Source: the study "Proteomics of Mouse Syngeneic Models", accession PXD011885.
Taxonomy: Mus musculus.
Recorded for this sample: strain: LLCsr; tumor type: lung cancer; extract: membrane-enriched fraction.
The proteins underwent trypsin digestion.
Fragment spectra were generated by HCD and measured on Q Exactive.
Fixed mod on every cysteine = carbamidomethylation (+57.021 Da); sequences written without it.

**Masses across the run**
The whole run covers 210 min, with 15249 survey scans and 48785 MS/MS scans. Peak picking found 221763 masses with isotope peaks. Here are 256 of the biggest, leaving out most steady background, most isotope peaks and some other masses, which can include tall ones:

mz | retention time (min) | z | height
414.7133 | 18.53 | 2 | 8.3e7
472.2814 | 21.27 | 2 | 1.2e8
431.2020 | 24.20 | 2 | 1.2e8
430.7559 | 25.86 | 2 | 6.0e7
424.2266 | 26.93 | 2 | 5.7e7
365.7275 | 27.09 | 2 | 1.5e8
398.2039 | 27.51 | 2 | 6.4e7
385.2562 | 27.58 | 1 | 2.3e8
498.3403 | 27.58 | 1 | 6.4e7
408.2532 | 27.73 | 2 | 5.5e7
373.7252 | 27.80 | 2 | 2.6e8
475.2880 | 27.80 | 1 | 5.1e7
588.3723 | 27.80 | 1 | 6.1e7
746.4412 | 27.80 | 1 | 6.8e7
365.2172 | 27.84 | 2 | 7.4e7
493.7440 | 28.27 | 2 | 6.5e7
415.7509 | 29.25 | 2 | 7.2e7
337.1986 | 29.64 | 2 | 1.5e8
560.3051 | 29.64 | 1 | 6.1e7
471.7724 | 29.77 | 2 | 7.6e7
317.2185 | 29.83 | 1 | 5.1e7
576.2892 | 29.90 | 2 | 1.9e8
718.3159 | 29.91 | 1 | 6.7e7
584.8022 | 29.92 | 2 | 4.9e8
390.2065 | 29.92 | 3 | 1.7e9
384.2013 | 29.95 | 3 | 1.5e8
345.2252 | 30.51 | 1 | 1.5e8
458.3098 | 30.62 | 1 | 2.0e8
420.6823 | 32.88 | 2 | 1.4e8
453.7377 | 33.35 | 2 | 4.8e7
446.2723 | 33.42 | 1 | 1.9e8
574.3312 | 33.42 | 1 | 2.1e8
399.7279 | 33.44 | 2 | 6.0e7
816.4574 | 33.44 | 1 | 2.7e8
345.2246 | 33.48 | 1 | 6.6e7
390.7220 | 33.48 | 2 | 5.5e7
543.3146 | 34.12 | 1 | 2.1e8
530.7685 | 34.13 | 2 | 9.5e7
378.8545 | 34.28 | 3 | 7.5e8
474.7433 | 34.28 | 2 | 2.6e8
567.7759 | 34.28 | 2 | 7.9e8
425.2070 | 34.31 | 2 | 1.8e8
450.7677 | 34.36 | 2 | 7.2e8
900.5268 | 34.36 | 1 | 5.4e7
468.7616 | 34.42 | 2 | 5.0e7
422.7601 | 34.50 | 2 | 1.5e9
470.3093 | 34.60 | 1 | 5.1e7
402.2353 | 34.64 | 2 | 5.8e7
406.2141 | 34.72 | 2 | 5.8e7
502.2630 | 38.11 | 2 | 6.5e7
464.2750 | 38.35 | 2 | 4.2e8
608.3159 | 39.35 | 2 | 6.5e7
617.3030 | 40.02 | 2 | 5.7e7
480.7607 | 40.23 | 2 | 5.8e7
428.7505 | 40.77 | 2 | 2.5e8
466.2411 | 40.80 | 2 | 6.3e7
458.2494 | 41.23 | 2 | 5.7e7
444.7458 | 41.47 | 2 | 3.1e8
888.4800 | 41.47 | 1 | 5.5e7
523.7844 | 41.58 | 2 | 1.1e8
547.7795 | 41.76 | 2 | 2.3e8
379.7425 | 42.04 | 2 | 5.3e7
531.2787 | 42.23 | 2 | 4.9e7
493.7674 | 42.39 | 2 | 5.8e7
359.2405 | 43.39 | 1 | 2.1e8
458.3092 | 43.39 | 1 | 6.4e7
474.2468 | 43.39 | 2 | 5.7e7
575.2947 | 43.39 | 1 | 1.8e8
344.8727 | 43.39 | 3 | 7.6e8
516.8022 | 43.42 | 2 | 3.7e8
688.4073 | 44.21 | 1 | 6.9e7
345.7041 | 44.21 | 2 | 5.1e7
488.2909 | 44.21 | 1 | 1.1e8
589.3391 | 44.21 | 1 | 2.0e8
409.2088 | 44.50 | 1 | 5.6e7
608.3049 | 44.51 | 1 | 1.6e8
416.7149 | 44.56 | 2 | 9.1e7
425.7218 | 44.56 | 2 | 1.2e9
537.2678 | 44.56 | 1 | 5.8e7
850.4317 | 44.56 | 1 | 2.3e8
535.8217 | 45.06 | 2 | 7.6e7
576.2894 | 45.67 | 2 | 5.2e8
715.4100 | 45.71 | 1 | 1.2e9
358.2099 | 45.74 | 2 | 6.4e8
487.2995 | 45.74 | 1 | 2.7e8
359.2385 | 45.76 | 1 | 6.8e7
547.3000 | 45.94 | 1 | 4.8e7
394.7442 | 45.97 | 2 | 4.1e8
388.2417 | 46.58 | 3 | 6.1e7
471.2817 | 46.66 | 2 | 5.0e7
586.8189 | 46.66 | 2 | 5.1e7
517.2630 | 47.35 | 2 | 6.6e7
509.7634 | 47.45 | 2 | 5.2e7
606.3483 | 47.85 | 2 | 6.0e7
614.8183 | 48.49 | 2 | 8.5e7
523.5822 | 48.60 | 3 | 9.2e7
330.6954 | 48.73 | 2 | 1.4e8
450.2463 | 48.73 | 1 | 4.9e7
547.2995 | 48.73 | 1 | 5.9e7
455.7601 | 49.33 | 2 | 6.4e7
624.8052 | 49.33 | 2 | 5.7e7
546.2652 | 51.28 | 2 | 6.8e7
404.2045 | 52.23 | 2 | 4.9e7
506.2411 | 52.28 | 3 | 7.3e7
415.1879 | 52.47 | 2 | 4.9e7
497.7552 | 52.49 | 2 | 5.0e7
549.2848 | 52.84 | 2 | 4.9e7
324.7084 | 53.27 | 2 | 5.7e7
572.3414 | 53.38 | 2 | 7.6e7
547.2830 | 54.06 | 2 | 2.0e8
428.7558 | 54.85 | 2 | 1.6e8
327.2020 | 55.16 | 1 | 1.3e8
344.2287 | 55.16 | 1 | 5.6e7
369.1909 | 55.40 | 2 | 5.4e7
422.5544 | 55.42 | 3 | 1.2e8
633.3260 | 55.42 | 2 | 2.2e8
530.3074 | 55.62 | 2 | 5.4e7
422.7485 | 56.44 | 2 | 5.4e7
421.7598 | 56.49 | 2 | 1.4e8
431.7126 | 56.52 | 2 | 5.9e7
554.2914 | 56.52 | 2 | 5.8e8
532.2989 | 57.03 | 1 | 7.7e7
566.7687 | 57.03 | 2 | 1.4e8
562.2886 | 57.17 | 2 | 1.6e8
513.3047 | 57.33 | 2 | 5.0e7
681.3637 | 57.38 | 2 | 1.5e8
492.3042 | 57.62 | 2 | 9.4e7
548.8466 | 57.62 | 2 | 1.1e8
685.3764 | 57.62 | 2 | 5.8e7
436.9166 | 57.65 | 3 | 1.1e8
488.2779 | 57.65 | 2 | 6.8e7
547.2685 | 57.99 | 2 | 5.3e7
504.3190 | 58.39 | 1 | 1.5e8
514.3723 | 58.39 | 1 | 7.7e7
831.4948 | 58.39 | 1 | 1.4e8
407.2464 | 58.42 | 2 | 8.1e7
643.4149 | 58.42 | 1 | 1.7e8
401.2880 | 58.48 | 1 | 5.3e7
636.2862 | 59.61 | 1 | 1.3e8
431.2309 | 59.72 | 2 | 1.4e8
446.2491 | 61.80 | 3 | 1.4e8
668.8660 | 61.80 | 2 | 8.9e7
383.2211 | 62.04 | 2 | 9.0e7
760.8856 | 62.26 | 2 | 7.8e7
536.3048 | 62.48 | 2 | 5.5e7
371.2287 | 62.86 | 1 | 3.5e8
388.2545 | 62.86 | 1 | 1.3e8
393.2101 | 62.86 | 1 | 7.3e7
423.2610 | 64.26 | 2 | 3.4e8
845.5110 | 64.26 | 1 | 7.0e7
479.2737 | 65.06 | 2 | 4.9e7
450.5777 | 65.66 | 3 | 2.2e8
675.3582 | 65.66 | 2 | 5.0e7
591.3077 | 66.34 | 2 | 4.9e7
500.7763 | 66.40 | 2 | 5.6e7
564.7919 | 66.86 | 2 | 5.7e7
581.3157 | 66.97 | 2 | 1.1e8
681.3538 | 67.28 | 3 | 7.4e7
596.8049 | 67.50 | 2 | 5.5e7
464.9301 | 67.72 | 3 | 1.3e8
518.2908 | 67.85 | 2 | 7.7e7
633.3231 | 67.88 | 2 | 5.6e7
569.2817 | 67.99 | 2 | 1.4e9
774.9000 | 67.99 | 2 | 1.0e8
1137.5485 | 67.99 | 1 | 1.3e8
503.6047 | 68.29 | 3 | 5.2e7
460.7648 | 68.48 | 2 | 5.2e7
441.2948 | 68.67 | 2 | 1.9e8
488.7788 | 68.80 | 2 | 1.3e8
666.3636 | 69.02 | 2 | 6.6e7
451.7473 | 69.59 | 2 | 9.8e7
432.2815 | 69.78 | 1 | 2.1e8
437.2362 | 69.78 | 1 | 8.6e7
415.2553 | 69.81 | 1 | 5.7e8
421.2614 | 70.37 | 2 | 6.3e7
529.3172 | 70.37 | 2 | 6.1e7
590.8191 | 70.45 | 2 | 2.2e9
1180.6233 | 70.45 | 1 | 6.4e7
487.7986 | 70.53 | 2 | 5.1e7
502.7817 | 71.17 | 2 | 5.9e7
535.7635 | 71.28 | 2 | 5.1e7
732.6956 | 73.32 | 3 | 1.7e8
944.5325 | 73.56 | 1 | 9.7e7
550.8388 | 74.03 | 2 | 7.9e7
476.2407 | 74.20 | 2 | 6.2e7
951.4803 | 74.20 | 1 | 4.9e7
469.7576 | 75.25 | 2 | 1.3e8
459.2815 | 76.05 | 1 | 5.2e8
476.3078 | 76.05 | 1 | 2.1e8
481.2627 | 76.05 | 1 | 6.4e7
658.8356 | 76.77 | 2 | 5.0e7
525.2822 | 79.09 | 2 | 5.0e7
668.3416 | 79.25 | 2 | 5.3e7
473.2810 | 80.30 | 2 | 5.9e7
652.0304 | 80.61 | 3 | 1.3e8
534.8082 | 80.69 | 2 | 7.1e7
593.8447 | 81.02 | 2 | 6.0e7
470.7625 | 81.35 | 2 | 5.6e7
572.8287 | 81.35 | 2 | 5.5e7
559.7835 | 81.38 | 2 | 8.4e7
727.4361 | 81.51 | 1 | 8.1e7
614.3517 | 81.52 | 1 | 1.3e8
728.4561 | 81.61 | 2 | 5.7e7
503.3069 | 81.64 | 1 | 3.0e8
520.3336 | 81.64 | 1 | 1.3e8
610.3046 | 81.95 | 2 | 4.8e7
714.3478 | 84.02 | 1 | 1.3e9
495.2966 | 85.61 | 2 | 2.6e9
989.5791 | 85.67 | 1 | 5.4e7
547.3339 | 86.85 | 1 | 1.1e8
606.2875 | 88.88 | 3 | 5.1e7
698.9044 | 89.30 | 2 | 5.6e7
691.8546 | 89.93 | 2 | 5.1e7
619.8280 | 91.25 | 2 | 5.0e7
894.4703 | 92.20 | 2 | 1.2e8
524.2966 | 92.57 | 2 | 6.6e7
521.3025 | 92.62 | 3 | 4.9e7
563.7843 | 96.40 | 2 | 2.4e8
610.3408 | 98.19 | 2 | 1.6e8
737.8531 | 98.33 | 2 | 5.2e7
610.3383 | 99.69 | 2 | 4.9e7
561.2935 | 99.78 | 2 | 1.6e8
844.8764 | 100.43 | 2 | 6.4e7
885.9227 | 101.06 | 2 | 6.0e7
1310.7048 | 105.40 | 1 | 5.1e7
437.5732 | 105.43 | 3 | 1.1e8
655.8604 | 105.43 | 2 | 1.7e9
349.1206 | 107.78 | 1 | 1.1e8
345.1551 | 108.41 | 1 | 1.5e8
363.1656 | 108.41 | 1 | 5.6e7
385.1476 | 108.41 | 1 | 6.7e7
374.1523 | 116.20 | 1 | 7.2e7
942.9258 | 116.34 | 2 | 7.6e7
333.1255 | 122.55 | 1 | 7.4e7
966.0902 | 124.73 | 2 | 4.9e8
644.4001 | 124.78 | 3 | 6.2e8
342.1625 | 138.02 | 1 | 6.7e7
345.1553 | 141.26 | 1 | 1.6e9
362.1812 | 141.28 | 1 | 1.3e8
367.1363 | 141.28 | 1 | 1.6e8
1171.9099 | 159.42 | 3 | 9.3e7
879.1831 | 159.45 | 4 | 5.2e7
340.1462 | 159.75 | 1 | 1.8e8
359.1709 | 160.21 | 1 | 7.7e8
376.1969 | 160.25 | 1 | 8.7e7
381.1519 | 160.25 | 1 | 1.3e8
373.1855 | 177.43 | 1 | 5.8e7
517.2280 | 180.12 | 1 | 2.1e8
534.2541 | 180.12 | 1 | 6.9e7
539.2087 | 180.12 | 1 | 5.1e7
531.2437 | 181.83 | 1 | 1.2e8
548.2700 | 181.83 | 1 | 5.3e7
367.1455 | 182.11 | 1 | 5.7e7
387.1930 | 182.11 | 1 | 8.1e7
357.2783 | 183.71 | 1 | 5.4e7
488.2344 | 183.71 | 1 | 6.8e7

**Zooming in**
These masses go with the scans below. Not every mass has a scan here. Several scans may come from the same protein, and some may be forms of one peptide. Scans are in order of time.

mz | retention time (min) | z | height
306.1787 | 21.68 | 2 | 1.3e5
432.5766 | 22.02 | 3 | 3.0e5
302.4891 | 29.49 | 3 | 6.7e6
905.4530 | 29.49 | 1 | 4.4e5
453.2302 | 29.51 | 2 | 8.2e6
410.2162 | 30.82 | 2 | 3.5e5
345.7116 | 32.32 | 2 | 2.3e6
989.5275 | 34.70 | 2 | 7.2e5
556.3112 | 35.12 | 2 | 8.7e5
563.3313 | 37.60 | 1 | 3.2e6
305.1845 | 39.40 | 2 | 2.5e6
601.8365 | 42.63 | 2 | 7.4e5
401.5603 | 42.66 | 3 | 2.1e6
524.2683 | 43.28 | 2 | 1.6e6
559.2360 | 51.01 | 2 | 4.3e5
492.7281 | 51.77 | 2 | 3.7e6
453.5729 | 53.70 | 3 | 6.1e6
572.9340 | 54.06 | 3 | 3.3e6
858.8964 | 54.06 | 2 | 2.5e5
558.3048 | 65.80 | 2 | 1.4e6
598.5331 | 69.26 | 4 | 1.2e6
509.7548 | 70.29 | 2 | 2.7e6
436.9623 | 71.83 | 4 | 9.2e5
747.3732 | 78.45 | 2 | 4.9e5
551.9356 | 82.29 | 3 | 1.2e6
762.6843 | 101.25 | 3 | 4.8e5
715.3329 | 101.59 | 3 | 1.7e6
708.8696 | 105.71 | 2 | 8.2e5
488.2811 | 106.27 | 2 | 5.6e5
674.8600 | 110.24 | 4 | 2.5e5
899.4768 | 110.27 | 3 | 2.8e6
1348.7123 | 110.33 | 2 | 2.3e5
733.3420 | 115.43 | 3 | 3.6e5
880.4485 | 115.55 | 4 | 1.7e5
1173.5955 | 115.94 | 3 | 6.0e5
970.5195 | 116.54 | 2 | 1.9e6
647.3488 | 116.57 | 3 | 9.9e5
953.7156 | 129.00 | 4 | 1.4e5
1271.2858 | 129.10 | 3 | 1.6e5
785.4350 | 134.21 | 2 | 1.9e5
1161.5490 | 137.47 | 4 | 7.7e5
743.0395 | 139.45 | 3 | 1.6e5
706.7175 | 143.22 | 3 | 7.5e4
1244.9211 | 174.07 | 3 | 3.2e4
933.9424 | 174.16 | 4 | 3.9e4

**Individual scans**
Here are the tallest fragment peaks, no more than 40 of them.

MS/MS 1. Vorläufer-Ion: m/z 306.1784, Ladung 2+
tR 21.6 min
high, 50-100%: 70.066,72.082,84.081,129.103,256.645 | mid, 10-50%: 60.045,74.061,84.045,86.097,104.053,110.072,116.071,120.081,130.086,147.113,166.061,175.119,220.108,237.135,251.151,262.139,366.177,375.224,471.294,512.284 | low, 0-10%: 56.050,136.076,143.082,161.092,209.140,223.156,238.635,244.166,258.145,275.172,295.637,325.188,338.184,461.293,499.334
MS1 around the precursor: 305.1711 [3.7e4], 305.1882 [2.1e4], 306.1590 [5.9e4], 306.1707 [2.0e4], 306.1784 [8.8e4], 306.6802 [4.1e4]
Peak labels: none
Ranking: unknown

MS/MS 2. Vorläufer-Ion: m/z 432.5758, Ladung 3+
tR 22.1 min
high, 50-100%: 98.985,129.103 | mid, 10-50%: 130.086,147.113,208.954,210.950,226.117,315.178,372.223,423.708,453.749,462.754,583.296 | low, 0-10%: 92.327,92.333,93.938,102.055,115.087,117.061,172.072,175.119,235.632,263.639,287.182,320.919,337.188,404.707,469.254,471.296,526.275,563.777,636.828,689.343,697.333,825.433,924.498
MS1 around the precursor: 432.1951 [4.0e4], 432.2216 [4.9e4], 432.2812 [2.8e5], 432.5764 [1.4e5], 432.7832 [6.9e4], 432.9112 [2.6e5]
Peak labels: 147.113 = y1 | 372.223 = y3 | 471.296 = y4 | 315.178 = b3 | 469.254 = b5 | 526.275 = b6 | 263.639 = b6(2+) | 583.296 = b7 | 697.333 = b8 | 825.433 = b9 | 924.498 = b10 | 462.754 = b10(2+) | 129.103 = y1-H2O | 130.086 = y1-NH3 | 404.707 = b9-NH3(2+) | 453.749 = b10-H2O(2+) | 287.182 = a3 | 172.072 = GGG internal | 226.117 = APG internal
Ranking: {"RSAPGGGNKVPQK": 0.90}
Protein: Nucleophosmin (Npm1, Q61937)

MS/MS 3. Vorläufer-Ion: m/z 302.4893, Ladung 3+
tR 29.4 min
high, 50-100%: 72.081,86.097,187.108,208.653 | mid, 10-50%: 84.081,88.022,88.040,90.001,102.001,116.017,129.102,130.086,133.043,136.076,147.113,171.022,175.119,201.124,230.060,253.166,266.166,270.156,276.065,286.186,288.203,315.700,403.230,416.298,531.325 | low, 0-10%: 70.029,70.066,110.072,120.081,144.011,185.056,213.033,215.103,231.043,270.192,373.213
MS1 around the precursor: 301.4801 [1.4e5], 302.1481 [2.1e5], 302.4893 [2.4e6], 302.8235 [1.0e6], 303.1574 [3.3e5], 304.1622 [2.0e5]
Peak labels: 147.113 = y1 | 416.298 = y3 | 208.653 = y3(2+) | 531.325 = y4 | 266.166 = y4(2+) | 315.700 = y5(2+) | 373.213 = y6(2+) | 276.065 = b2 | 129.102 = y1-H2O | 130.086 = y1-NH3 | 286.186 = y2-NH3 | 133.043 = a1 | 187.108 = DV-CO internal | 215.103 = DV internal | 270.192 = IR internal | 72.081 = immonium V | 84.081 = immonium K-NH3 | 86.097 = immonium L/I | 88.040 = immonium D
Ranking: {"CDVDIRK": 0.99}
Protein: Actin, cytoplasmic 2 (Actg1, P63260) (or a close relative)

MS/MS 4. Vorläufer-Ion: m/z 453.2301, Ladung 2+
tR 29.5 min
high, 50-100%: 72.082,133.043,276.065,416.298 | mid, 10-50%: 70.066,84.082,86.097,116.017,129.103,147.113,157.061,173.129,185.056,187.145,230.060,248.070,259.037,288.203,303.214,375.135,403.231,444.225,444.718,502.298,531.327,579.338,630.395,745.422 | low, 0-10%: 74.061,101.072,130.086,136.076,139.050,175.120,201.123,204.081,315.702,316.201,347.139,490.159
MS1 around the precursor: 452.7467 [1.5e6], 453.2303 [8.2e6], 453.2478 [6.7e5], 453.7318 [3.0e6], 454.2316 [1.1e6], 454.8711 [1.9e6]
The same neutral mass as scan 3, at another charge and at about the same time. Recurring here: that scan's b2, y1, y3, y4 and y5(2+).
Peak labels: 147.113 = y1 | 303.214 = y2 | 416.298 = y3 | 531.327 = y4 | 630.395 = y5 | 315.702 = y5(2+) | 745.422 = y6 | 276.065 = b2 | 375.135 = b3 | 490.159 = b4 | 129.103 = y1-H2O | 130.086 = y1-NH3 | 133.043 = a1 | 248.070 = a2 | 347.139 = a3 | 444.225 = precursor-H2O(2+) | 444.718 = precursor-NH3(2+) | 72.082 = immonium V | 84.082 = immonium K-NH3 | 86.097 = immonium L/I
Ranking: {"CDVDIRK": 0.99}
Protein: Actin, cytoplasmic 2 (Actg1, P63260) (or a close relative)

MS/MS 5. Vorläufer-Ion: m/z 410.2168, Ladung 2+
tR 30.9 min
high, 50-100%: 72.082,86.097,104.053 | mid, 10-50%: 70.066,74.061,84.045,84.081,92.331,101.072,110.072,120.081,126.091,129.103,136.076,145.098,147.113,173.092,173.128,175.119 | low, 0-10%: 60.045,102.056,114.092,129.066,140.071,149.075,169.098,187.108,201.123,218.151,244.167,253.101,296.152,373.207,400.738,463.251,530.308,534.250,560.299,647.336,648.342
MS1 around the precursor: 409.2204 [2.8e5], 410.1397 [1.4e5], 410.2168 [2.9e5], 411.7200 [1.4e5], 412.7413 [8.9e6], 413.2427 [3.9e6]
Peak labels: 175.119 = y1 | 534.250 = y4 | 647.336 = y5 | 173.092 = b2 | 74.061 = a1 | 145.098 = a2 | 84.045 = immonium E-H2O | 86.097 = immonium L/I | 102.056 = immonium E
Ranking: {"TALTEER": 0.40, "none of these": 0.60}
Protein: BAR/IMD domain-containing adapter protein 2 (Baiap2, Q8BKX1), if the peptide is right

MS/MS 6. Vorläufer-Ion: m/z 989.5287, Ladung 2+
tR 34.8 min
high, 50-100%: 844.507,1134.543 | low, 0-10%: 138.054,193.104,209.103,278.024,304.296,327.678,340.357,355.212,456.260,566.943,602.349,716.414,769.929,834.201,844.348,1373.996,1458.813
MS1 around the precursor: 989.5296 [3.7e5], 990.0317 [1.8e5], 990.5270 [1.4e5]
Peak labels: 844.507 = y7 | 1134.543 = b9
Ranking: {"(ac)-GFFRMPQLDLSWLGLR": 0.60, "none of these": 0.40}
Protein: Cytochrome P450 CYP4F15 (Cyp4f15, Q99N18), if the peptide is right

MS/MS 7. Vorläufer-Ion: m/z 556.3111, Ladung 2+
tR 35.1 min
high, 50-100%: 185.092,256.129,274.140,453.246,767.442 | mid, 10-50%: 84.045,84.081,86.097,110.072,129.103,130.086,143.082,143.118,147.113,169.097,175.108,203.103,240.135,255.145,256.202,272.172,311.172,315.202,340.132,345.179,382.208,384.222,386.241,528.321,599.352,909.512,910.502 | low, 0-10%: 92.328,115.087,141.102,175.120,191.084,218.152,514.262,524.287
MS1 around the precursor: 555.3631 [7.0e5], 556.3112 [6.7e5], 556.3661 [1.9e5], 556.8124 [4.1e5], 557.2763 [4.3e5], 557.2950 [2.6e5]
Peak labels: 147.113 = y1 | 218.152 = y2 | 315.202 = y3 | 386.241 = y4 | 528.321 = y6 | 599.352 = y7 | 767.442 = y9 | 384.222 = y9(2+) | 909.512 = y11 | 203.103 = b2 | 274.140 = b3 | 345.179 = b4 | 129.103 = y1-H2O | 130.086 = y1-NH3 | 185.092 = b2-H2O | 256.129 = b3-H2O | 175.108 = a2 | 115.087 = AA-CO internal | 141.102 = AP-CO internal | 143.082 = AA internal | 169.097 = AP internal | 240.135 = AAP internal | 311.172 = AAPA internal | 382.208 = PAAAA internal | 453.246 = PAAAAA internal | 84.081 = immonium K-NH3
Ranking: {"TTAAPAAAAAPAK": 0.99}
Protein: Large ribosomal subunit protein uL10 (Rplp0, P14869)

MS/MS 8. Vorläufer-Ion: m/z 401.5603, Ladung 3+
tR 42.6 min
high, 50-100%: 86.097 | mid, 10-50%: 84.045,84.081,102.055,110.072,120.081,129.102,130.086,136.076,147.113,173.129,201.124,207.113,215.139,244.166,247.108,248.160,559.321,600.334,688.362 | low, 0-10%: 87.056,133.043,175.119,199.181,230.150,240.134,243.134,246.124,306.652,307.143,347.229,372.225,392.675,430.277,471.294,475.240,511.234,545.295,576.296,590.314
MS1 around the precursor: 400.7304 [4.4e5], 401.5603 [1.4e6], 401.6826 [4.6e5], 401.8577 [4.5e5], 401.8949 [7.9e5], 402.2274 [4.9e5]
Peak labels: 147.113 = y1 | 248.160 = y2 | 347.229 = y3 | 590.314 = y5 | 545.295 = y9(2+) | 129.102 = y1-H2O | 130.086 = y1-NH3 | 230.150 = y2-H2O | 84.045 = immonium E-H2O | 84.081 = immonium K-NH3 | 86.097 = immonium L/I | 87.056 = immonium N | 102.055 = immonium E
Ranking: {"IKELENEVTK": 0.99}
Protein: Bone marrow stromal antigen 2 (Bst2, Q8R2Q8)

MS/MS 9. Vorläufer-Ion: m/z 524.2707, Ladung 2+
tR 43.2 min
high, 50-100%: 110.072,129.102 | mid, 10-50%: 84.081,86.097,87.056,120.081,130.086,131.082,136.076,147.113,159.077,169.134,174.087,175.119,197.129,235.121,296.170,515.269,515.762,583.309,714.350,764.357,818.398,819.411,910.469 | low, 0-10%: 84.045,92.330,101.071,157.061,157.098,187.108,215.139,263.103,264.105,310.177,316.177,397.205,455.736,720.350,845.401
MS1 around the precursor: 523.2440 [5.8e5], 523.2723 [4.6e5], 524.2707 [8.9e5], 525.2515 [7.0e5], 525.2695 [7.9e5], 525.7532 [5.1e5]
Peak labels: 147.113 = y1 | 310.177 = y2 | 397.205 = y3 | 583.309 = y5 | 714.350 = y6 | 910.469 = y8 | 455.736 = y8(2+) | 235.121 = b2 | 129.102 = y1-H2O | 130.086 = y1-NH3 | 316.177 = b3-H2O | 720.350 = b7-H2O | 169.134 = PV-CO internal | 187.108 = SV internal | 197.129 = PV internal | 84.081 = immonium K-NH3 | 110.072 = immonium H | 136.076 = immonium Y
Ranking: {"HPVMSVSYK": 0.99}
Protein: Proton-activated chloride channel (Pacc1, Q9D771)

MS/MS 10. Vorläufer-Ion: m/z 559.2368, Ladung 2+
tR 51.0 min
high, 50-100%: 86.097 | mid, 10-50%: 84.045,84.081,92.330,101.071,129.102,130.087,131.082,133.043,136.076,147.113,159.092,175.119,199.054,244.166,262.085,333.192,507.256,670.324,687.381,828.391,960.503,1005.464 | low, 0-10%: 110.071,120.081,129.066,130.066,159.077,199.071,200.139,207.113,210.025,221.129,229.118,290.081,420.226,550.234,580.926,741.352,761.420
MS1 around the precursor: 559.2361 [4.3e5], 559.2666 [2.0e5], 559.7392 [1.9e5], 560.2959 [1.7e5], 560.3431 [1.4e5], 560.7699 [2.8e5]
Peak labels: 147.113 = y1 | 333.192 = y2 | 420.226 = y3 | 507.256 = y4 | 670.324 = y5 | 741.352 = y6 | 828.391 = y7 | 290.081 = b2 | 129.102 = y1-H2O | 130.087 = y1-NH3 | 133.043 = a1 | 262.085 = a2 | 550.234 = precursor-H2O(2+) | 84.045 = immonium E-H2O | 84.081 = immonium K-NH3 | 136.076 = immonium Y | 159.092 = immonium W
Ranking: {"CESAYSSWK": 0.99}
Protein: Proton-activated chloride channel (Pacc1, Q9D771)

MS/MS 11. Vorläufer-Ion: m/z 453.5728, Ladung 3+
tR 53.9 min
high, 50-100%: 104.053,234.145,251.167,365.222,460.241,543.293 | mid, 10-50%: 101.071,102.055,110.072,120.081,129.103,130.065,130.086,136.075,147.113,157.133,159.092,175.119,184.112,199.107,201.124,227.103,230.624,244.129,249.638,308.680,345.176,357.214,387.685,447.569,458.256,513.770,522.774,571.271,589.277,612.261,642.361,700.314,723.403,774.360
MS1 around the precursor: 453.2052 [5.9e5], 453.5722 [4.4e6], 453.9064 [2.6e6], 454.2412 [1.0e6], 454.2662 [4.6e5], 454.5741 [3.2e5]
Peak labels: 147.113 = y1 | 234.145 = y2 | 460.241 = y4 | 230.624 = y4(2+) | 589.277 = y5 | 244.129 = b2 | 357.214 = b3 | 543.293 = b4 | 642.361 = b5 | 129.103 = y1-H2O | 130.086 = y1-NH3 | 345.176 = y3-H2O | 571.271 = y5-H2O | 700.314 = y6-NH3 | 227.103 = b2-NH3 | 447.569 = precursor-H2O(3+) | 101.071 = immonium Q | 102.055 = immonium E | 159.092 = immonium W
Ranking: {"KDIWVQEPESK": 0.99}
Protein: Amine oxidase [flavin-containing] A (Maoa, Q64133)

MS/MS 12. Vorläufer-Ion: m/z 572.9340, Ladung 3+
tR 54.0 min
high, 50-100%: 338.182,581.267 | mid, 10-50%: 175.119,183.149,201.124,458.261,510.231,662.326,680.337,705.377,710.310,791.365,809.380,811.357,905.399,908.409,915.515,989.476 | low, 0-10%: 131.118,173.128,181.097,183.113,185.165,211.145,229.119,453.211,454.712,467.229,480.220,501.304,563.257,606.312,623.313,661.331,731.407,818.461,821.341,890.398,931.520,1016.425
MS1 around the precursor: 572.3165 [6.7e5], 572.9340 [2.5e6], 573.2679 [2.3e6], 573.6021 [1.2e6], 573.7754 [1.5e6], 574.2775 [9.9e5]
Peak labels: 175.119 = y1 | 338.182 = y2 | 453.211 = y3 | 510.231 = y4 | 710.310 = y6 | 811.357 = y7 | 908.409 = y8 | 454.712 = y8(2+) | 480.220 = b5 | 581.267 = b6 | 680.337 = b7 | 809.380 = b8 | 890.398 = y8-H2O | 563.257 = b6-H2O | 662.326 = b7-H2O | 791.365 = b8-H2O | 989.476 = b10-H2O | 173.128 = TV-CO internal | 183.113 = TV-H2O internal | 201.124 = TV internal | 229.119 = VE internal
Ranking: {"ADGVHTVEPTEAGDYR": 0.99}
Protein: Transmembrane emp24 domain-containing protein 1 (Tmed1, Q3V009)

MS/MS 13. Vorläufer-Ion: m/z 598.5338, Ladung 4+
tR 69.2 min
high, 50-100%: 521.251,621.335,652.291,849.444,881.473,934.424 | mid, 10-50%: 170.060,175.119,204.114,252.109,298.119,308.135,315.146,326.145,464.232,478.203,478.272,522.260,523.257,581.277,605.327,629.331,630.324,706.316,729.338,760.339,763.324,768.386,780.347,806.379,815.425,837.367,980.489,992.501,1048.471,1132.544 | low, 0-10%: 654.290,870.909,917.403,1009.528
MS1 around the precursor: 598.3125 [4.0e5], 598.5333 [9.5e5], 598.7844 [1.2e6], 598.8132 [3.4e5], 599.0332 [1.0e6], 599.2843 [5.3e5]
Peak labels: 175.119 = y1 | 464.232 = y4 | 521.251 = y5 | 652.291 = y6 | 780.347 = y7 | 837.367 = y8 | 934.424 = y9 | 1048.471 = y10 | 706.316 = y13(2+) | 326.145 = b3 | 522.260 = b5 | 621.335 = b6 | 849.444 = b8 | 980.489 = b9 | 729.338 = b13(2+) | 806.379 = b15(2+) | 763.324 = y7-NH3 | 917.403 = y9-NH3 | 308.135 = b3-H2O | 252.109 = HN internal | 478.203 = PEHN internal
Ranking: {"TSHPVVIDMPEHNPGQMGGTMR": 0.99}
Protein: CTP synthase 1 (Ctps1, P70698)

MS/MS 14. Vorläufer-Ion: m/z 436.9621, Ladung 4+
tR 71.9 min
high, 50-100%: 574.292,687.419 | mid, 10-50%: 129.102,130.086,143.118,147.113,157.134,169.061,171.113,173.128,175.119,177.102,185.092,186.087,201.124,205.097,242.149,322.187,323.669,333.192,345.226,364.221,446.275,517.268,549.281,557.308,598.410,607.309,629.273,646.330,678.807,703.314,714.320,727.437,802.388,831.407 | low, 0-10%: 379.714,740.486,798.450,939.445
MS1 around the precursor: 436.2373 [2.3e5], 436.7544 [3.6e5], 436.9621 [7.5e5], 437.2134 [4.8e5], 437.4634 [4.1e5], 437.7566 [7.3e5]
Peak labels: 175.119 = y1 | 322.187 = y2 | 703.314 = y5 | 802.388 = y6 | 939.445 = y7 | 629.273 = y10(2+) | 678.807 = y11(2+) | 714.320 = y12(2+) | 171.113 = b2 | 557.308 = b6-H2O | 143.118 = a2
Ranking: {"IGFAVSACHVHDEFR": 0.99}
Protein: Beta-secretase 1 (Bace1, P56818)

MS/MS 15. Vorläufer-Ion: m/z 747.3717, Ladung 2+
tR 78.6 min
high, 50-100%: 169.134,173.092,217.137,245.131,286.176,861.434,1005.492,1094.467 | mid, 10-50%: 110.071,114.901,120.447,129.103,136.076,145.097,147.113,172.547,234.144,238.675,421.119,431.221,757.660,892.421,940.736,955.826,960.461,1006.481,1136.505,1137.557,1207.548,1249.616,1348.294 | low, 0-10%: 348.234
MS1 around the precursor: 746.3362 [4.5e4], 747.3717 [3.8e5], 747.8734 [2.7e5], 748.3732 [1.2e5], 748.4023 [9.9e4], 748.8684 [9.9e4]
Peak labels: none
Ranking: not identified

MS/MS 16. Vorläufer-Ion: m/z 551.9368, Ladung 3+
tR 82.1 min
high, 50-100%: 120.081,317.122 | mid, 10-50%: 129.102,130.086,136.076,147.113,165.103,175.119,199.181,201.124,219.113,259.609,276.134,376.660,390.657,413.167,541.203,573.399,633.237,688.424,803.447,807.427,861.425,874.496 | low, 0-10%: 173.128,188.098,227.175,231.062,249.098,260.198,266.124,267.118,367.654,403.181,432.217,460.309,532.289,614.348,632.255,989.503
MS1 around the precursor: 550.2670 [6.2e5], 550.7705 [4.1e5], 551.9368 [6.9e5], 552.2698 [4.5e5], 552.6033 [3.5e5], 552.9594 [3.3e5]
Peak labels: 147.113 = y1 | 260.198 = y2 | 460.309 = y4 | 573.399 = y5 | 688.424 = y6 | 803.447 = y7 | 874.496 = y8 | 266.124 = b2 | 403.181 = b3 | 259.609 = b4(2+) | 633.237 = b5 | 317.122 = b5(2+) | 390.657 = b6(2+) | 541.203 = b9(2+) | 129.102 = y1-H2O | 130.086 = y1-NH3 | 249.098 = b2-NH3 | 632.255 = b11-H2O(2+) | 173.128 = IS-CO internal | 199.181 = LL-CO internal | 201.124 = IS internal | 219.113 = FA internal | 227.175 = LL internal | 231.062 = DD internal | 120.081 = immonium F
Ranking: {"HQHDDFADDISLLK": 0.99}
Protein: Beta-secretase 1 (Bace1, P56818)

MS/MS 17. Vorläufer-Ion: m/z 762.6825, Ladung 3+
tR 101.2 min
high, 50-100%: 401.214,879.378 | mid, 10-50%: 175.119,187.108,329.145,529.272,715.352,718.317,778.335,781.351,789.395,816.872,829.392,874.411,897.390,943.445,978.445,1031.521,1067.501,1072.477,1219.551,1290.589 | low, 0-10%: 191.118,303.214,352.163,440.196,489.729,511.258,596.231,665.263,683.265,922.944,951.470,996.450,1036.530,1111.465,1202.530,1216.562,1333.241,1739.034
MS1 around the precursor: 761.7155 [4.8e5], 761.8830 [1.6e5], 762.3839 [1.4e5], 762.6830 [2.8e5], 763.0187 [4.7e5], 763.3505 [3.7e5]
Peak labels: 175.119 = y1 | 401.214 = y3 | 529.272 = y4 | 715.352 = y5 | 829.392 = y6 | 943.445 = y7 | 1072.477 = y8 | 1219.551 = y9 | 1290.589 = y10 | 352.163 = b3 | 596.231 = b5 | 683.265 = b6 | 897.390 = b8 | 996.450 = b9 | 1067.501 = b10 | 879.378 = b15(2+) | 511.258 = y4-H2O | 1202.530 = y9-NH3 | 665.263 = b6-H2O | 778.335 = b7-H2O | 440.196 = b8-H2O(2+) | 978.445 = b9-H2O | 489.729 = b9-H2O(2+) | 187.108 = a2
Ranking: {"DVHEDSITVAFENNWQPER": 0.90}
Protein: Fragile X messenger ribonucleoprotein 1 (Fmr1, P35922)

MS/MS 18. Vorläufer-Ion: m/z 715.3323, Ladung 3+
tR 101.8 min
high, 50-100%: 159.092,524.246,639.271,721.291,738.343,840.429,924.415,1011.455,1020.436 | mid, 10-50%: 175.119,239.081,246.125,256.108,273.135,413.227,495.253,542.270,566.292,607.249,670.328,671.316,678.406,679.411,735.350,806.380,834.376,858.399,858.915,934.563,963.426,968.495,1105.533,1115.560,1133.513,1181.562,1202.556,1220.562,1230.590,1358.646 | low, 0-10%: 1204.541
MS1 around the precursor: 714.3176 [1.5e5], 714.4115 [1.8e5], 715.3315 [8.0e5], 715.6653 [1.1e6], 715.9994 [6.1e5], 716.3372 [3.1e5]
Peak labels: 175.119 = y1 | 524.246 = y4 | 639.271 = y5 | 738.343 = y6 | 924.415 = y7 | 1011.455 = y8 | 1181.562 = y10 | 607.249 = b5 | 721.291 = b6 | 834.376 = b7 | 963.426 = b8 | 1020.436 = b9 | 1133.513 = b10 | 1220.562 = b11 | 1202.556 = b11-H2O | 806.380 = a7 | 1105.533 = a10 | 159.092 = immonium W
Ranking: {"RGDYDNLEGLSWVDYGER": 0.99}
Protein: Solute carrier family 12 member 4 (Slc12a4, Q9JIS8)
Likely also present: NWEDLQQDFQGIQETHR (3+), giving 413.227 = y3 | 542.270 = y4 | 670.328 = y5 | 840.429 = y7 | 968.495 = y8 | 1115.560 = y9 | 1230.590 = y10 | 1358.646 = y11

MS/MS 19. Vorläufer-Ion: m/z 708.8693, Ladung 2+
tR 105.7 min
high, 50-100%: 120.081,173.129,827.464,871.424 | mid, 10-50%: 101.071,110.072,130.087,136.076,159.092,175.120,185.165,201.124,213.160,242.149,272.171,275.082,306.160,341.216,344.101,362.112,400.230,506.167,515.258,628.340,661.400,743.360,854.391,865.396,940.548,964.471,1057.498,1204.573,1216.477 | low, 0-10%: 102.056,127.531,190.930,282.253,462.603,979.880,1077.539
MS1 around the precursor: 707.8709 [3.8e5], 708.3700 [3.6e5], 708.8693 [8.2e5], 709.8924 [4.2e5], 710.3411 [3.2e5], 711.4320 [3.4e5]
Peak labels: 175.120 = y1 | 272.171 = y2 | 400.230 = y3 | 515.258 = y4 | 628.340 = y5 | 743.360 = y6 | 871.424 = y7 | 1057.498 = y8 | 1204.573 = y9 | 213.160 = b2 | 306.160 = y5-NH3(2+) | 854.391 = y7-NH3 | 185.165 = a2 | 101.071 = immonium Q | 120.081 = immonium F | 159.092 = immonium W
Ranking: {"VLFWQDLDQPR": 0.99}
Protein: Low-density lipoprotein receptor-related protein 5 (Lrp5, Q91VN0)

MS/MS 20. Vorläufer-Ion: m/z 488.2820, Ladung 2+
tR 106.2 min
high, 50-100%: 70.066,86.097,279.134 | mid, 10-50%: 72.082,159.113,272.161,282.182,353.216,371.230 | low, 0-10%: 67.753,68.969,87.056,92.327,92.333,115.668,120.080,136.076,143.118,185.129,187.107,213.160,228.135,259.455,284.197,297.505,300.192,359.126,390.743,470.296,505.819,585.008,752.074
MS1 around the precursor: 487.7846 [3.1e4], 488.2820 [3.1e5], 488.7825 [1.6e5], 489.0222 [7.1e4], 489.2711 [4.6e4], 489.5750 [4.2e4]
Peak labels: 185.129 = b2 | 284.197 = b3 | 371.230 = b4 | 353.216 = b4-H2O | 282.182 = LVS-H2O internal | 300.192 = LVS internal | 72.082 = immonium V | 86.097 = immonium L/I
Ranking: {"ALVSMDIVK": 0.80, "none of these": 0.20}
Protein: Sulfotransferase (Sult3a2, G5E904), if the peptide is right

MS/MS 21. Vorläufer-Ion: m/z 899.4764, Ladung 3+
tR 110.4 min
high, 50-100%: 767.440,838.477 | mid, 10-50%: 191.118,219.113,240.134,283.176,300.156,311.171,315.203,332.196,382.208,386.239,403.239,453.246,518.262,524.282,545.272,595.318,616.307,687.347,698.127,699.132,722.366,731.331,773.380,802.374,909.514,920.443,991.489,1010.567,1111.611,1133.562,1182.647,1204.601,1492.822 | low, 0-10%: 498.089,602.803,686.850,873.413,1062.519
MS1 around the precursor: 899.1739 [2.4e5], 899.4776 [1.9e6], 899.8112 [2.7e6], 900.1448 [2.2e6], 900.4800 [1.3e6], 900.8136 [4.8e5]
Relative to scan 7, this peptide measures about 1584.80 Da heavier. Shared peaks include that scan's y3, y4, y9 and y11.
Peak labels: 315.203 = y3 | 386.239 = y4 | 767.440 = y9 | 838.477 = y10 | 909.514 = y11 | 1010.567 = y12 | 1111.611 = y13 | 1182.647 = y14 | 1492.822 = y18 | 219.113 = b2 | 332.196 = b3 | 518.262 = b5 | 773.380 = b8 | 920.443 = b9 | 991.489 = b10 | 1062.519 = b11 | 1133.562 = b12 | 1204.601 = b13 | 191.118 = a2 | 240.134 = AAP internal | 300.156 = LAD internal | 311.171 = AAAP internal | 382.208 = PAAAA internal | 453.246 = PAAAAA internal | 545.272 = PSAFAA internal
Ranking: {"AFLADPSAFAAAAPAAAATTAAPAAAAAPAK": 0.99}
Protein: Large ribosomal subunit protein uL10 (Rplp0, P14869)

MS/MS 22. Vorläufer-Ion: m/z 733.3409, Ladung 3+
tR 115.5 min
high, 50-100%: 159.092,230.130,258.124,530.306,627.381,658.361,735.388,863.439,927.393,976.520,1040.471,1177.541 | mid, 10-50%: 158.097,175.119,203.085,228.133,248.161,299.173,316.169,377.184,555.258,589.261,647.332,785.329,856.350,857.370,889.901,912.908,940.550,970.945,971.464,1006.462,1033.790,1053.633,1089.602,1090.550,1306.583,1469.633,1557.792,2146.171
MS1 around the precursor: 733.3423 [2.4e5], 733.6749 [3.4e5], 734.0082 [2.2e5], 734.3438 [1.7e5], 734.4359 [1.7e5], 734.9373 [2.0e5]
Peak labels: 248.161 = y2 | 555.258 = y4 | 785.329 = y6 | 856.350 = y7 | 927.393 = y8 | 1040.471 = y9 | 1177.541 = y10 | 589.261 = y10(2+) | 1306.583 = y11 | 1469.633 = y12 | 857.370 = y14(2+) | 970.945 = y16(2+) | 1006.462 = y17(2+) | 258.124 = b2 | 912.908 = y15-NH3(2+) | 230.130 = a2 | 228.133 = VQ internal | 299.173 = AVQ internal | 159.092 = immonium W
Ranking: {"WAVQMLYEHIAADDCFTK": 0.99}
Protein: Lanosterol synthase (Lss, Q8BLN5)

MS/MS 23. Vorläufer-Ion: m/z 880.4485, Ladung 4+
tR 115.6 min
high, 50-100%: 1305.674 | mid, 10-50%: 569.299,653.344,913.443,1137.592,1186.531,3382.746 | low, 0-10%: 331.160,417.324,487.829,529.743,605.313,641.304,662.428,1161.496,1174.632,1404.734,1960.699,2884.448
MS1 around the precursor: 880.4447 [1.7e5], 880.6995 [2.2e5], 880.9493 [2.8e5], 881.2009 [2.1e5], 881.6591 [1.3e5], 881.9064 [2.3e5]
Peak labels: 605.313 = y5 | 1137.592 = y10 | 569.299 = y10(2+) | 1305.674 = y12 | 653.344 = y12(2+) | 1404.734 = y13 | 1186.531 = b14 | 331.160 = AAST internal
Ranking: {"GDTPASAASTGAAQIISAAGDTLSVPAPAVQHEDTIK": 0.60, "none of these": 0.40}
Protein: MICOS complex subunit Mic60 (Immt, Q8CAQ8), if the peptide is right

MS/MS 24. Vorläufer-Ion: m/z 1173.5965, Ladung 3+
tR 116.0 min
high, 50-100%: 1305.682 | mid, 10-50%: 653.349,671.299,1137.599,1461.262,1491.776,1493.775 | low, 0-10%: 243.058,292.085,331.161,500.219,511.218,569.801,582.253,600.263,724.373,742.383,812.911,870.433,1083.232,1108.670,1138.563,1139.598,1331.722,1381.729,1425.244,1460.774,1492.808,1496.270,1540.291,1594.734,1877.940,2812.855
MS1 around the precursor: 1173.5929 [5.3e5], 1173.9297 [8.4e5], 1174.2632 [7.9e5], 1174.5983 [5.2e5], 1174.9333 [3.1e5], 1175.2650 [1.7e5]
Peak labels: 742.383 = y6 | 870.433 = y7 | 1137.599 = y10 | 1305.682 = y12 | 653.349 = y12(2+) | 1491.776 = y14 | 1877.940 = y18 | 600.263 = b7 | 671.299 = b8 | 724.373 = y6-H2O | 511.218 = b6-H2O | 582.253 = b7-H2O | 331.161 = AAST internal
Ranking: {"GDTPASAASTGAAQIISAAGDTLSVPAPAVQHEDTIK": 0.60, "none of these": 0.40}
Protein: MICOS complex subunit Mic60 (Immt, Q8CAQ8), if the peptide is right

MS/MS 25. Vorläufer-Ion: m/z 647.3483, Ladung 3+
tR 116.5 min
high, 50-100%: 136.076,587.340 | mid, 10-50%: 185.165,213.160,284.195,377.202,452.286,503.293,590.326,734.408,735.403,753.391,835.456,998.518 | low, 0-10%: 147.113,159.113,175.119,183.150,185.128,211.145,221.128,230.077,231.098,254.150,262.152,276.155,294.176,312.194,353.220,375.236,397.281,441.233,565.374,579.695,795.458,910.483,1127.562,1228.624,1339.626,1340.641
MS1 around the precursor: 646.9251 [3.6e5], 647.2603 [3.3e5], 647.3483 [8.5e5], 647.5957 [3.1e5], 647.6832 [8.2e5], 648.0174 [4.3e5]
Peak labels: 147.113 = y1 | 276.155 = y2 | 377.202 = y3 | 587.340 = y5 | 294.176 = y5(2+) | 734.408 = y6 | 835.456 = y7 | 998.518 = y8 | 1127.562 = y9 | 213.160 = b2 | 284.195 = b3 | 397.281 = b4 | 565.374 = b6-H2O | 795.458 = b8-H2O | 185.165 = a2 | 183.150 = PL-CO internal | 185.128 = LA internal | 211.145 = PL internal | 231.098 = ET internal | 312.194 = PLT internal | 441.233 = PLTE internal | 136.076 = immonium Y
Ranking: {"VLALSVETEYTFPLTEK": 0.99}
Protein: Large ribosomal subunit protein uL10 (Rplp0, P14869)

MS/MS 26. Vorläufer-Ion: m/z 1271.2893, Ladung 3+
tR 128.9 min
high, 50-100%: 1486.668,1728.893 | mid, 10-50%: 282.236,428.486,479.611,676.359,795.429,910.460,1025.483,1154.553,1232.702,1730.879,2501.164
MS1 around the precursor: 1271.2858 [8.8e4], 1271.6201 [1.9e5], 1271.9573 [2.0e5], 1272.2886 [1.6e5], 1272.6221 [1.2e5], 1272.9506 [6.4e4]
Peak labels: 676.359 = y6 | 910.460 = y8 | 1025.483 = y9 | 1154.553 = y10 | 1486.668 = y13 | 1728.893 = b16
Ranking: {"AMASINERPIIFALSNPTAQAECTAEDAYTLTEGR": 0.60, "none of these": 0.40}
Protein: NAD-dependent malic enzyme, mitochondrial (Me2, Q99KE1), if the peptide is right

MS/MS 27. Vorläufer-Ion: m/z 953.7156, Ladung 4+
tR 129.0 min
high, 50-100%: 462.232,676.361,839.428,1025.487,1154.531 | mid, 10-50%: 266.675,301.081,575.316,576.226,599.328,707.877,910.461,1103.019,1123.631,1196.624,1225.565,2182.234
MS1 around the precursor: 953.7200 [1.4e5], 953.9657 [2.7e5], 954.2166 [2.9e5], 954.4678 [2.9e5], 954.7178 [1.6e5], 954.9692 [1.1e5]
Peak labels: 462.232 = y4 | 575.316 = y5 | 676.361 = y6 | 839.428 = y7 | 910.461 = y8 | 1025.487 = y9 | 1154.531 = y10 | 1225.565 = y11 | 707.877 = b13(2+)
Ranking: {"AMASINERPIIFALSNPTAQAECTAEDAYTLTEGR": 0.90}
Protein: NAD-dependent malic enzyme, mitochondrial (Me2, Q99KE1)

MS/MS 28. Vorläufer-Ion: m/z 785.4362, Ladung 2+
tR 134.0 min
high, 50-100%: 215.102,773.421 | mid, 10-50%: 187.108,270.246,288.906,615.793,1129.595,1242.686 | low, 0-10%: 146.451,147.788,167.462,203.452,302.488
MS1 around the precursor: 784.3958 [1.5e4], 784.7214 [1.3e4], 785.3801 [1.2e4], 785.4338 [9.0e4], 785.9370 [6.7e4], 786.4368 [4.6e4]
Peak labels: 773.421 = y7 | 1129.595 = y10 | 1242.686 = y11 | 215.102 = b2 | 187.108 = a2
Ranking: {"DVIIDQLPDLMGLK": 0.90}
Protein: Low-density lipoprotein receptor-related protein 5 (Lrp5, Q91VN0)

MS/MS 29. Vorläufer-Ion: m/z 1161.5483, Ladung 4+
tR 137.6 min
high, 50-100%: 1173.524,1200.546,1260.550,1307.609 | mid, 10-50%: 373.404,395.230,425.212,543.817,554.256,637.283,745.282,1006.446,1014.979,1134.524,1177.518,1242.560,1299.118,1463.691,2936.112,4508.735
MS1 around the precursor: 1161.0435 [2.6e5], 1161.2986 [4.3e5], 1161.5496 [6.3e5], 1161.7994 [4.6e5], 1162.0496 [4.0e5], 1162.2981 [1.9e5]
Peak labels: none
Ranking: no confident match

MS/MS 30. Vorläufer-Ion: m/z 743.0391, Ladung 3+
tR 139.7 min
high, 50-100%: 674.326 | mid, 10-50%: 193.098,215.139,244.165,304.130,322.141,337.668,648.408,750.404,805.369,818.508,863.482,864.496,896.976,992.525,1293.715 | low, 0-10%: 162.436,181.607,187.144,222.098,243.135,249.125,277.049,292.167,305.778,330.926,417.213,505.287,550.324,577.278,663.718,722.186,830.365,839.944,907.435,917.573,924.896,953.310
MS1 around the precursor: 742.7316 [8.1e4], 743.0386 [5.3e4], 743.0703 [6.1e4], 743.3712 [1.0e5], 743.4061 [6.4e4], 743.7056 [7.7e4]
Peak labels: 577.278 = y4 | 674.326 = y5 | 337.668 = y5(2+) | 805.369 = y6 | 243.135 = b2 | 863.482 = b8 | 992.525 = b9 | 215.139 = a2 | 550.324 = PPELL internal
Ranking: {"ELPPELLAEIESTMPLCER": 0.90}
Protein: Nipped-B-like protein (Nipbl, Q6KCD5)

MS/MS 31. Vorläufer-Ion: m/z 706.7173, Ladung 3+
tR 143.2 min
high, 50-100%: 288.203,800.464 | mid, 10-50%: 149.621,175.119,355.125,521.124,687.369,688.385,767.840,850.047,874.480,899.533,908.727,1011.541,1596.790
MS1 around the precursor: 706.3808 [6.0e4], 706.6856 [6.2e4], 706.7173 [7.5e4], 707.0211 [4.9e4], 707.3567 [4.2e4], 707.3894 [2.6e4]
Peak labels: 175.119 = y1 | 288.203 = y2 | 800.464 = y7 | 899.533 = y8 | 688.385 = y12(2+)
Ranking: {"ISLDTPDFTDIVLQVGDIR as its M+1 isotope": 0.90}
Protein: Low-density lipoprotein receptor-related protein 5 (Lrp5, Q91VN0)

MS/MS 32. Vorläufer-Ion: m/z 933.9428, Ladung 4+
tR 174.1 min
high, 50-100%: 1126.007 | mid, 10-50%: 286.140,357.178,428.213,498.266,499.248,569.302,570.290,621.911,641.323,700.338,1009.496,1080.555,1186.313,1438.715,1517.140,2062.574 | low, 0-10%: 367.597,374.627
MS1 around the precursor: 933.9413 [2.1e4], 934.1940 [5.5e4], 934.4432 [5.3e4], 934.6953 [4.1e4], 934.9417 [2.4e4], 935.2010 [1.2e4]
Peak labels: 1009.496 = y8 | 1080.555 = y9 | 1438.715 = y12 | 1126.007 = y20(2+) | 286.140 = b3 | 357.178 = b4 | 428.213 = b5 | 499.248 = b6 | 570.290 = b7 | 641.323 = b8
Ranking: {"(ac)-ATAAAAAAAAAAAAAAAMAPPGCPGSCPNFAVVCSFLER": 0.90}
Protein: Remodeling and spacing factor 1 (Rsf1, Q3UUS5)

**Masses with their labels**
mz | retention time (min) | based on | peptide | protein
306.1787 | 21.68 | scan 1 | not assigned | -
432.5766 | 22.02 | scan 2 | RSAPGGGNKVPQK | Npm1
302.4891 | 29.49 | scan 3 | CDVDIRK | Actg1 (or a close relative)
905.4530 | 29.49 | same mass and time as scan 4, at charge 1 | CDVDIRK | Actg1 (or a close relative)
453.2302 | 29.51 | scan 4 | CDVDIRK | Actg1 (or a close relative)
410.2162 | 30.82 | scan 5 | TALTEER (only a guess) | Baiap2, if the peptide is right
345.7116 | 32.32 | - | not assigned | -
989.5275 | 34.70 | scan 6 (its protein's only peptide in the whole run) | (ac)-GFFRMPQLDLSWLGLR (uncertain) | Cyp4f15, if the peptide is right (rests on one peptide)
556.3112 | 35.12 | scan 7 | TTAAPAAAAAPAK | Rplp0
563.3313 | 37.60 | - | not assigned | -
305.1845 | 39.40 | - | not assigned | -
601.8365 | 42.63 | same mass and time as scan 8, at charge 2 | IKELENEVTK | Bst2
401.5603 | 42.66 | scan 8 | IKELENEVTK | Bst2
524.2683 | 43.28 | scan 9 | HPVMSVSYK | Pacc1
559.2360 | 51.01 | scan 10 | CESAYSSWK | Pacc1
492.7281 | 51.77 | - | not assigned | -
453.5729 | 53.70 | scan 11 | KDIWVQEPESK | Maoa
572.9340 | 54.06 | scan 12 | ADGVHTVEPTEAGDYR | Tmed1
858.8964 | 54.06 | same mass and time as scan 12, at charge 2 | ADGVHTVEPTEAGDYR | Tmed1
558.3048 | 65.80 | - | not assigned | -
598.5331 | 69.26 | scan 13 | TSHPVVIDMPEHNPGQMGGTMR | Ctps1
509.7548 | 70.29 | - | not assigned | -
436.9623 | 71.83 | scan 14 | IGFAVSACHVHDEFR | Bace1
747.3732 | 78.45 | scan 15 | not assigned | -
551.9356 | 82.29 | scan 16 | HQHDDFADDISLLK | Bace1
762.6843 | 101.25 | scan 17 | DVHEDSITVAFENNWQPER | Fmr1
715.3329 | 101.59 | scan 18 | RGDYDNLEGLSWVDYGER | Slc12a4
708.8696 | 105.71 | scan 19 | VLFWQDLDQPR | Lrp5
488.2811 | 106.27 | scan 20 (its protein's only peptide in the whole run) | ALVSMDIVK (uncertain) | Sult3a2, if the peptide is right (rests on one peptide)
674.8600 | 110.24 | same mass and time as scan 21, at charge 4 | AFLADPSAFAAAAPAAAATTAAPAAAAAPAK | Rplp0
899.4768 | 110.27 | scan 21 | AFLADPSAFAAAAPAAAATTAAPAAAAAPAK | Rplp0
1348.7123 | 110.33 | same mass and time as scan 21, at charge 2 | AFLADPSAFAAAAPAAAATTAAPAAAAAPAK | Rplp0
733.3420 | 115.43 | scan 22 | WAVQMLYEHIAADDCFTK | Lss
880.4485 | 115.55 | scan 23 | GDTPASAASTGAAQIISAAGDTLSVPAPAVQHEDTIK (uncertain) | Immt, if the peptide is right
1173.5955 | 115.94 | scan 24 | GDTPASAASTGAAQIISAAGDTLSVPAPAVQHEDTIK (uncertain) | Immt, if the peptide is right
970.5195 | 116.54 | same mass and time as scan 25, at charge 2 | VLALSVETEYTFPLTEK | Rplp0
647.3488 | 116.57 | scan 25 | VLALSVETEYTFPLTEK | Rplp0
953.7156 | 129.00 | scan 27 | AMASINERPIIFALSNPTAQAECTAEDAYTLTEGR | Me2
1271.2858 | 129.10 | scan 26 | AMASINERPIIFALSNPTAQAECTAEDAYTLTEGR (uncertain) | Me2, if the peptide is right
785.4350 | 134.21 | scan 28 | DVIIDQLPDLMGLK | Lrp5
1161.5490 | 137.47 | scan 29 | not assigned | -
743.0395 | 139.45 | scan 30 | ELPPELLAEIESTMPLCER | Nipbl
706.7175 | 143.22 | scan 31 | ISLDTPDFTDIVLQVGDIR as its M+1 isotope | Lrp5
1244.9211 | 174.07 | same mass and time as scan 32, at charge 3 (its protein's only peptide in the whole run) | (ac)-ATAAAAAAAAAAAAAAAMAPPGCPGSCPNFAVVCSFLER | Rsf1 (rests on one peptide)
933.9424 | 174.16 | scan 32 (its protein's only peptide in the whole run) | (ac)-ATAAAAAAAAAAAAAAAMAPPGCPGSCPNFAVVCSFLER | Rsf1 (rests on one peptide)

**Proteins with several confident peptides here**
- Scans 7, 21 and 25: 3 peptides of Large ribosomal subunit protein uL10 (Rplp0, P14869). These scans cover residues 248-264 and 267-297 of its 317 residues.
- Scans 9 and 10: 2 peptides of Proton-activated chloride channel (Pacc1, Q9D771). These scans cover residues 98-106 and 223-231 of its 350 residues.
- Scans 14 and 16: 2 peptides of Beta-secretase 1 (Bace1, P56818). These scans cover residues 413-427 and 488-501 of its 501 residues.
- Scans 19, 28 and 31: 3 peptides of Low-density lipoprotein receptor-related protein 5 (Lrp5, Q91VN0). These scans cover residues 143-153, 354-372 and 578-591 of its 1614 residues.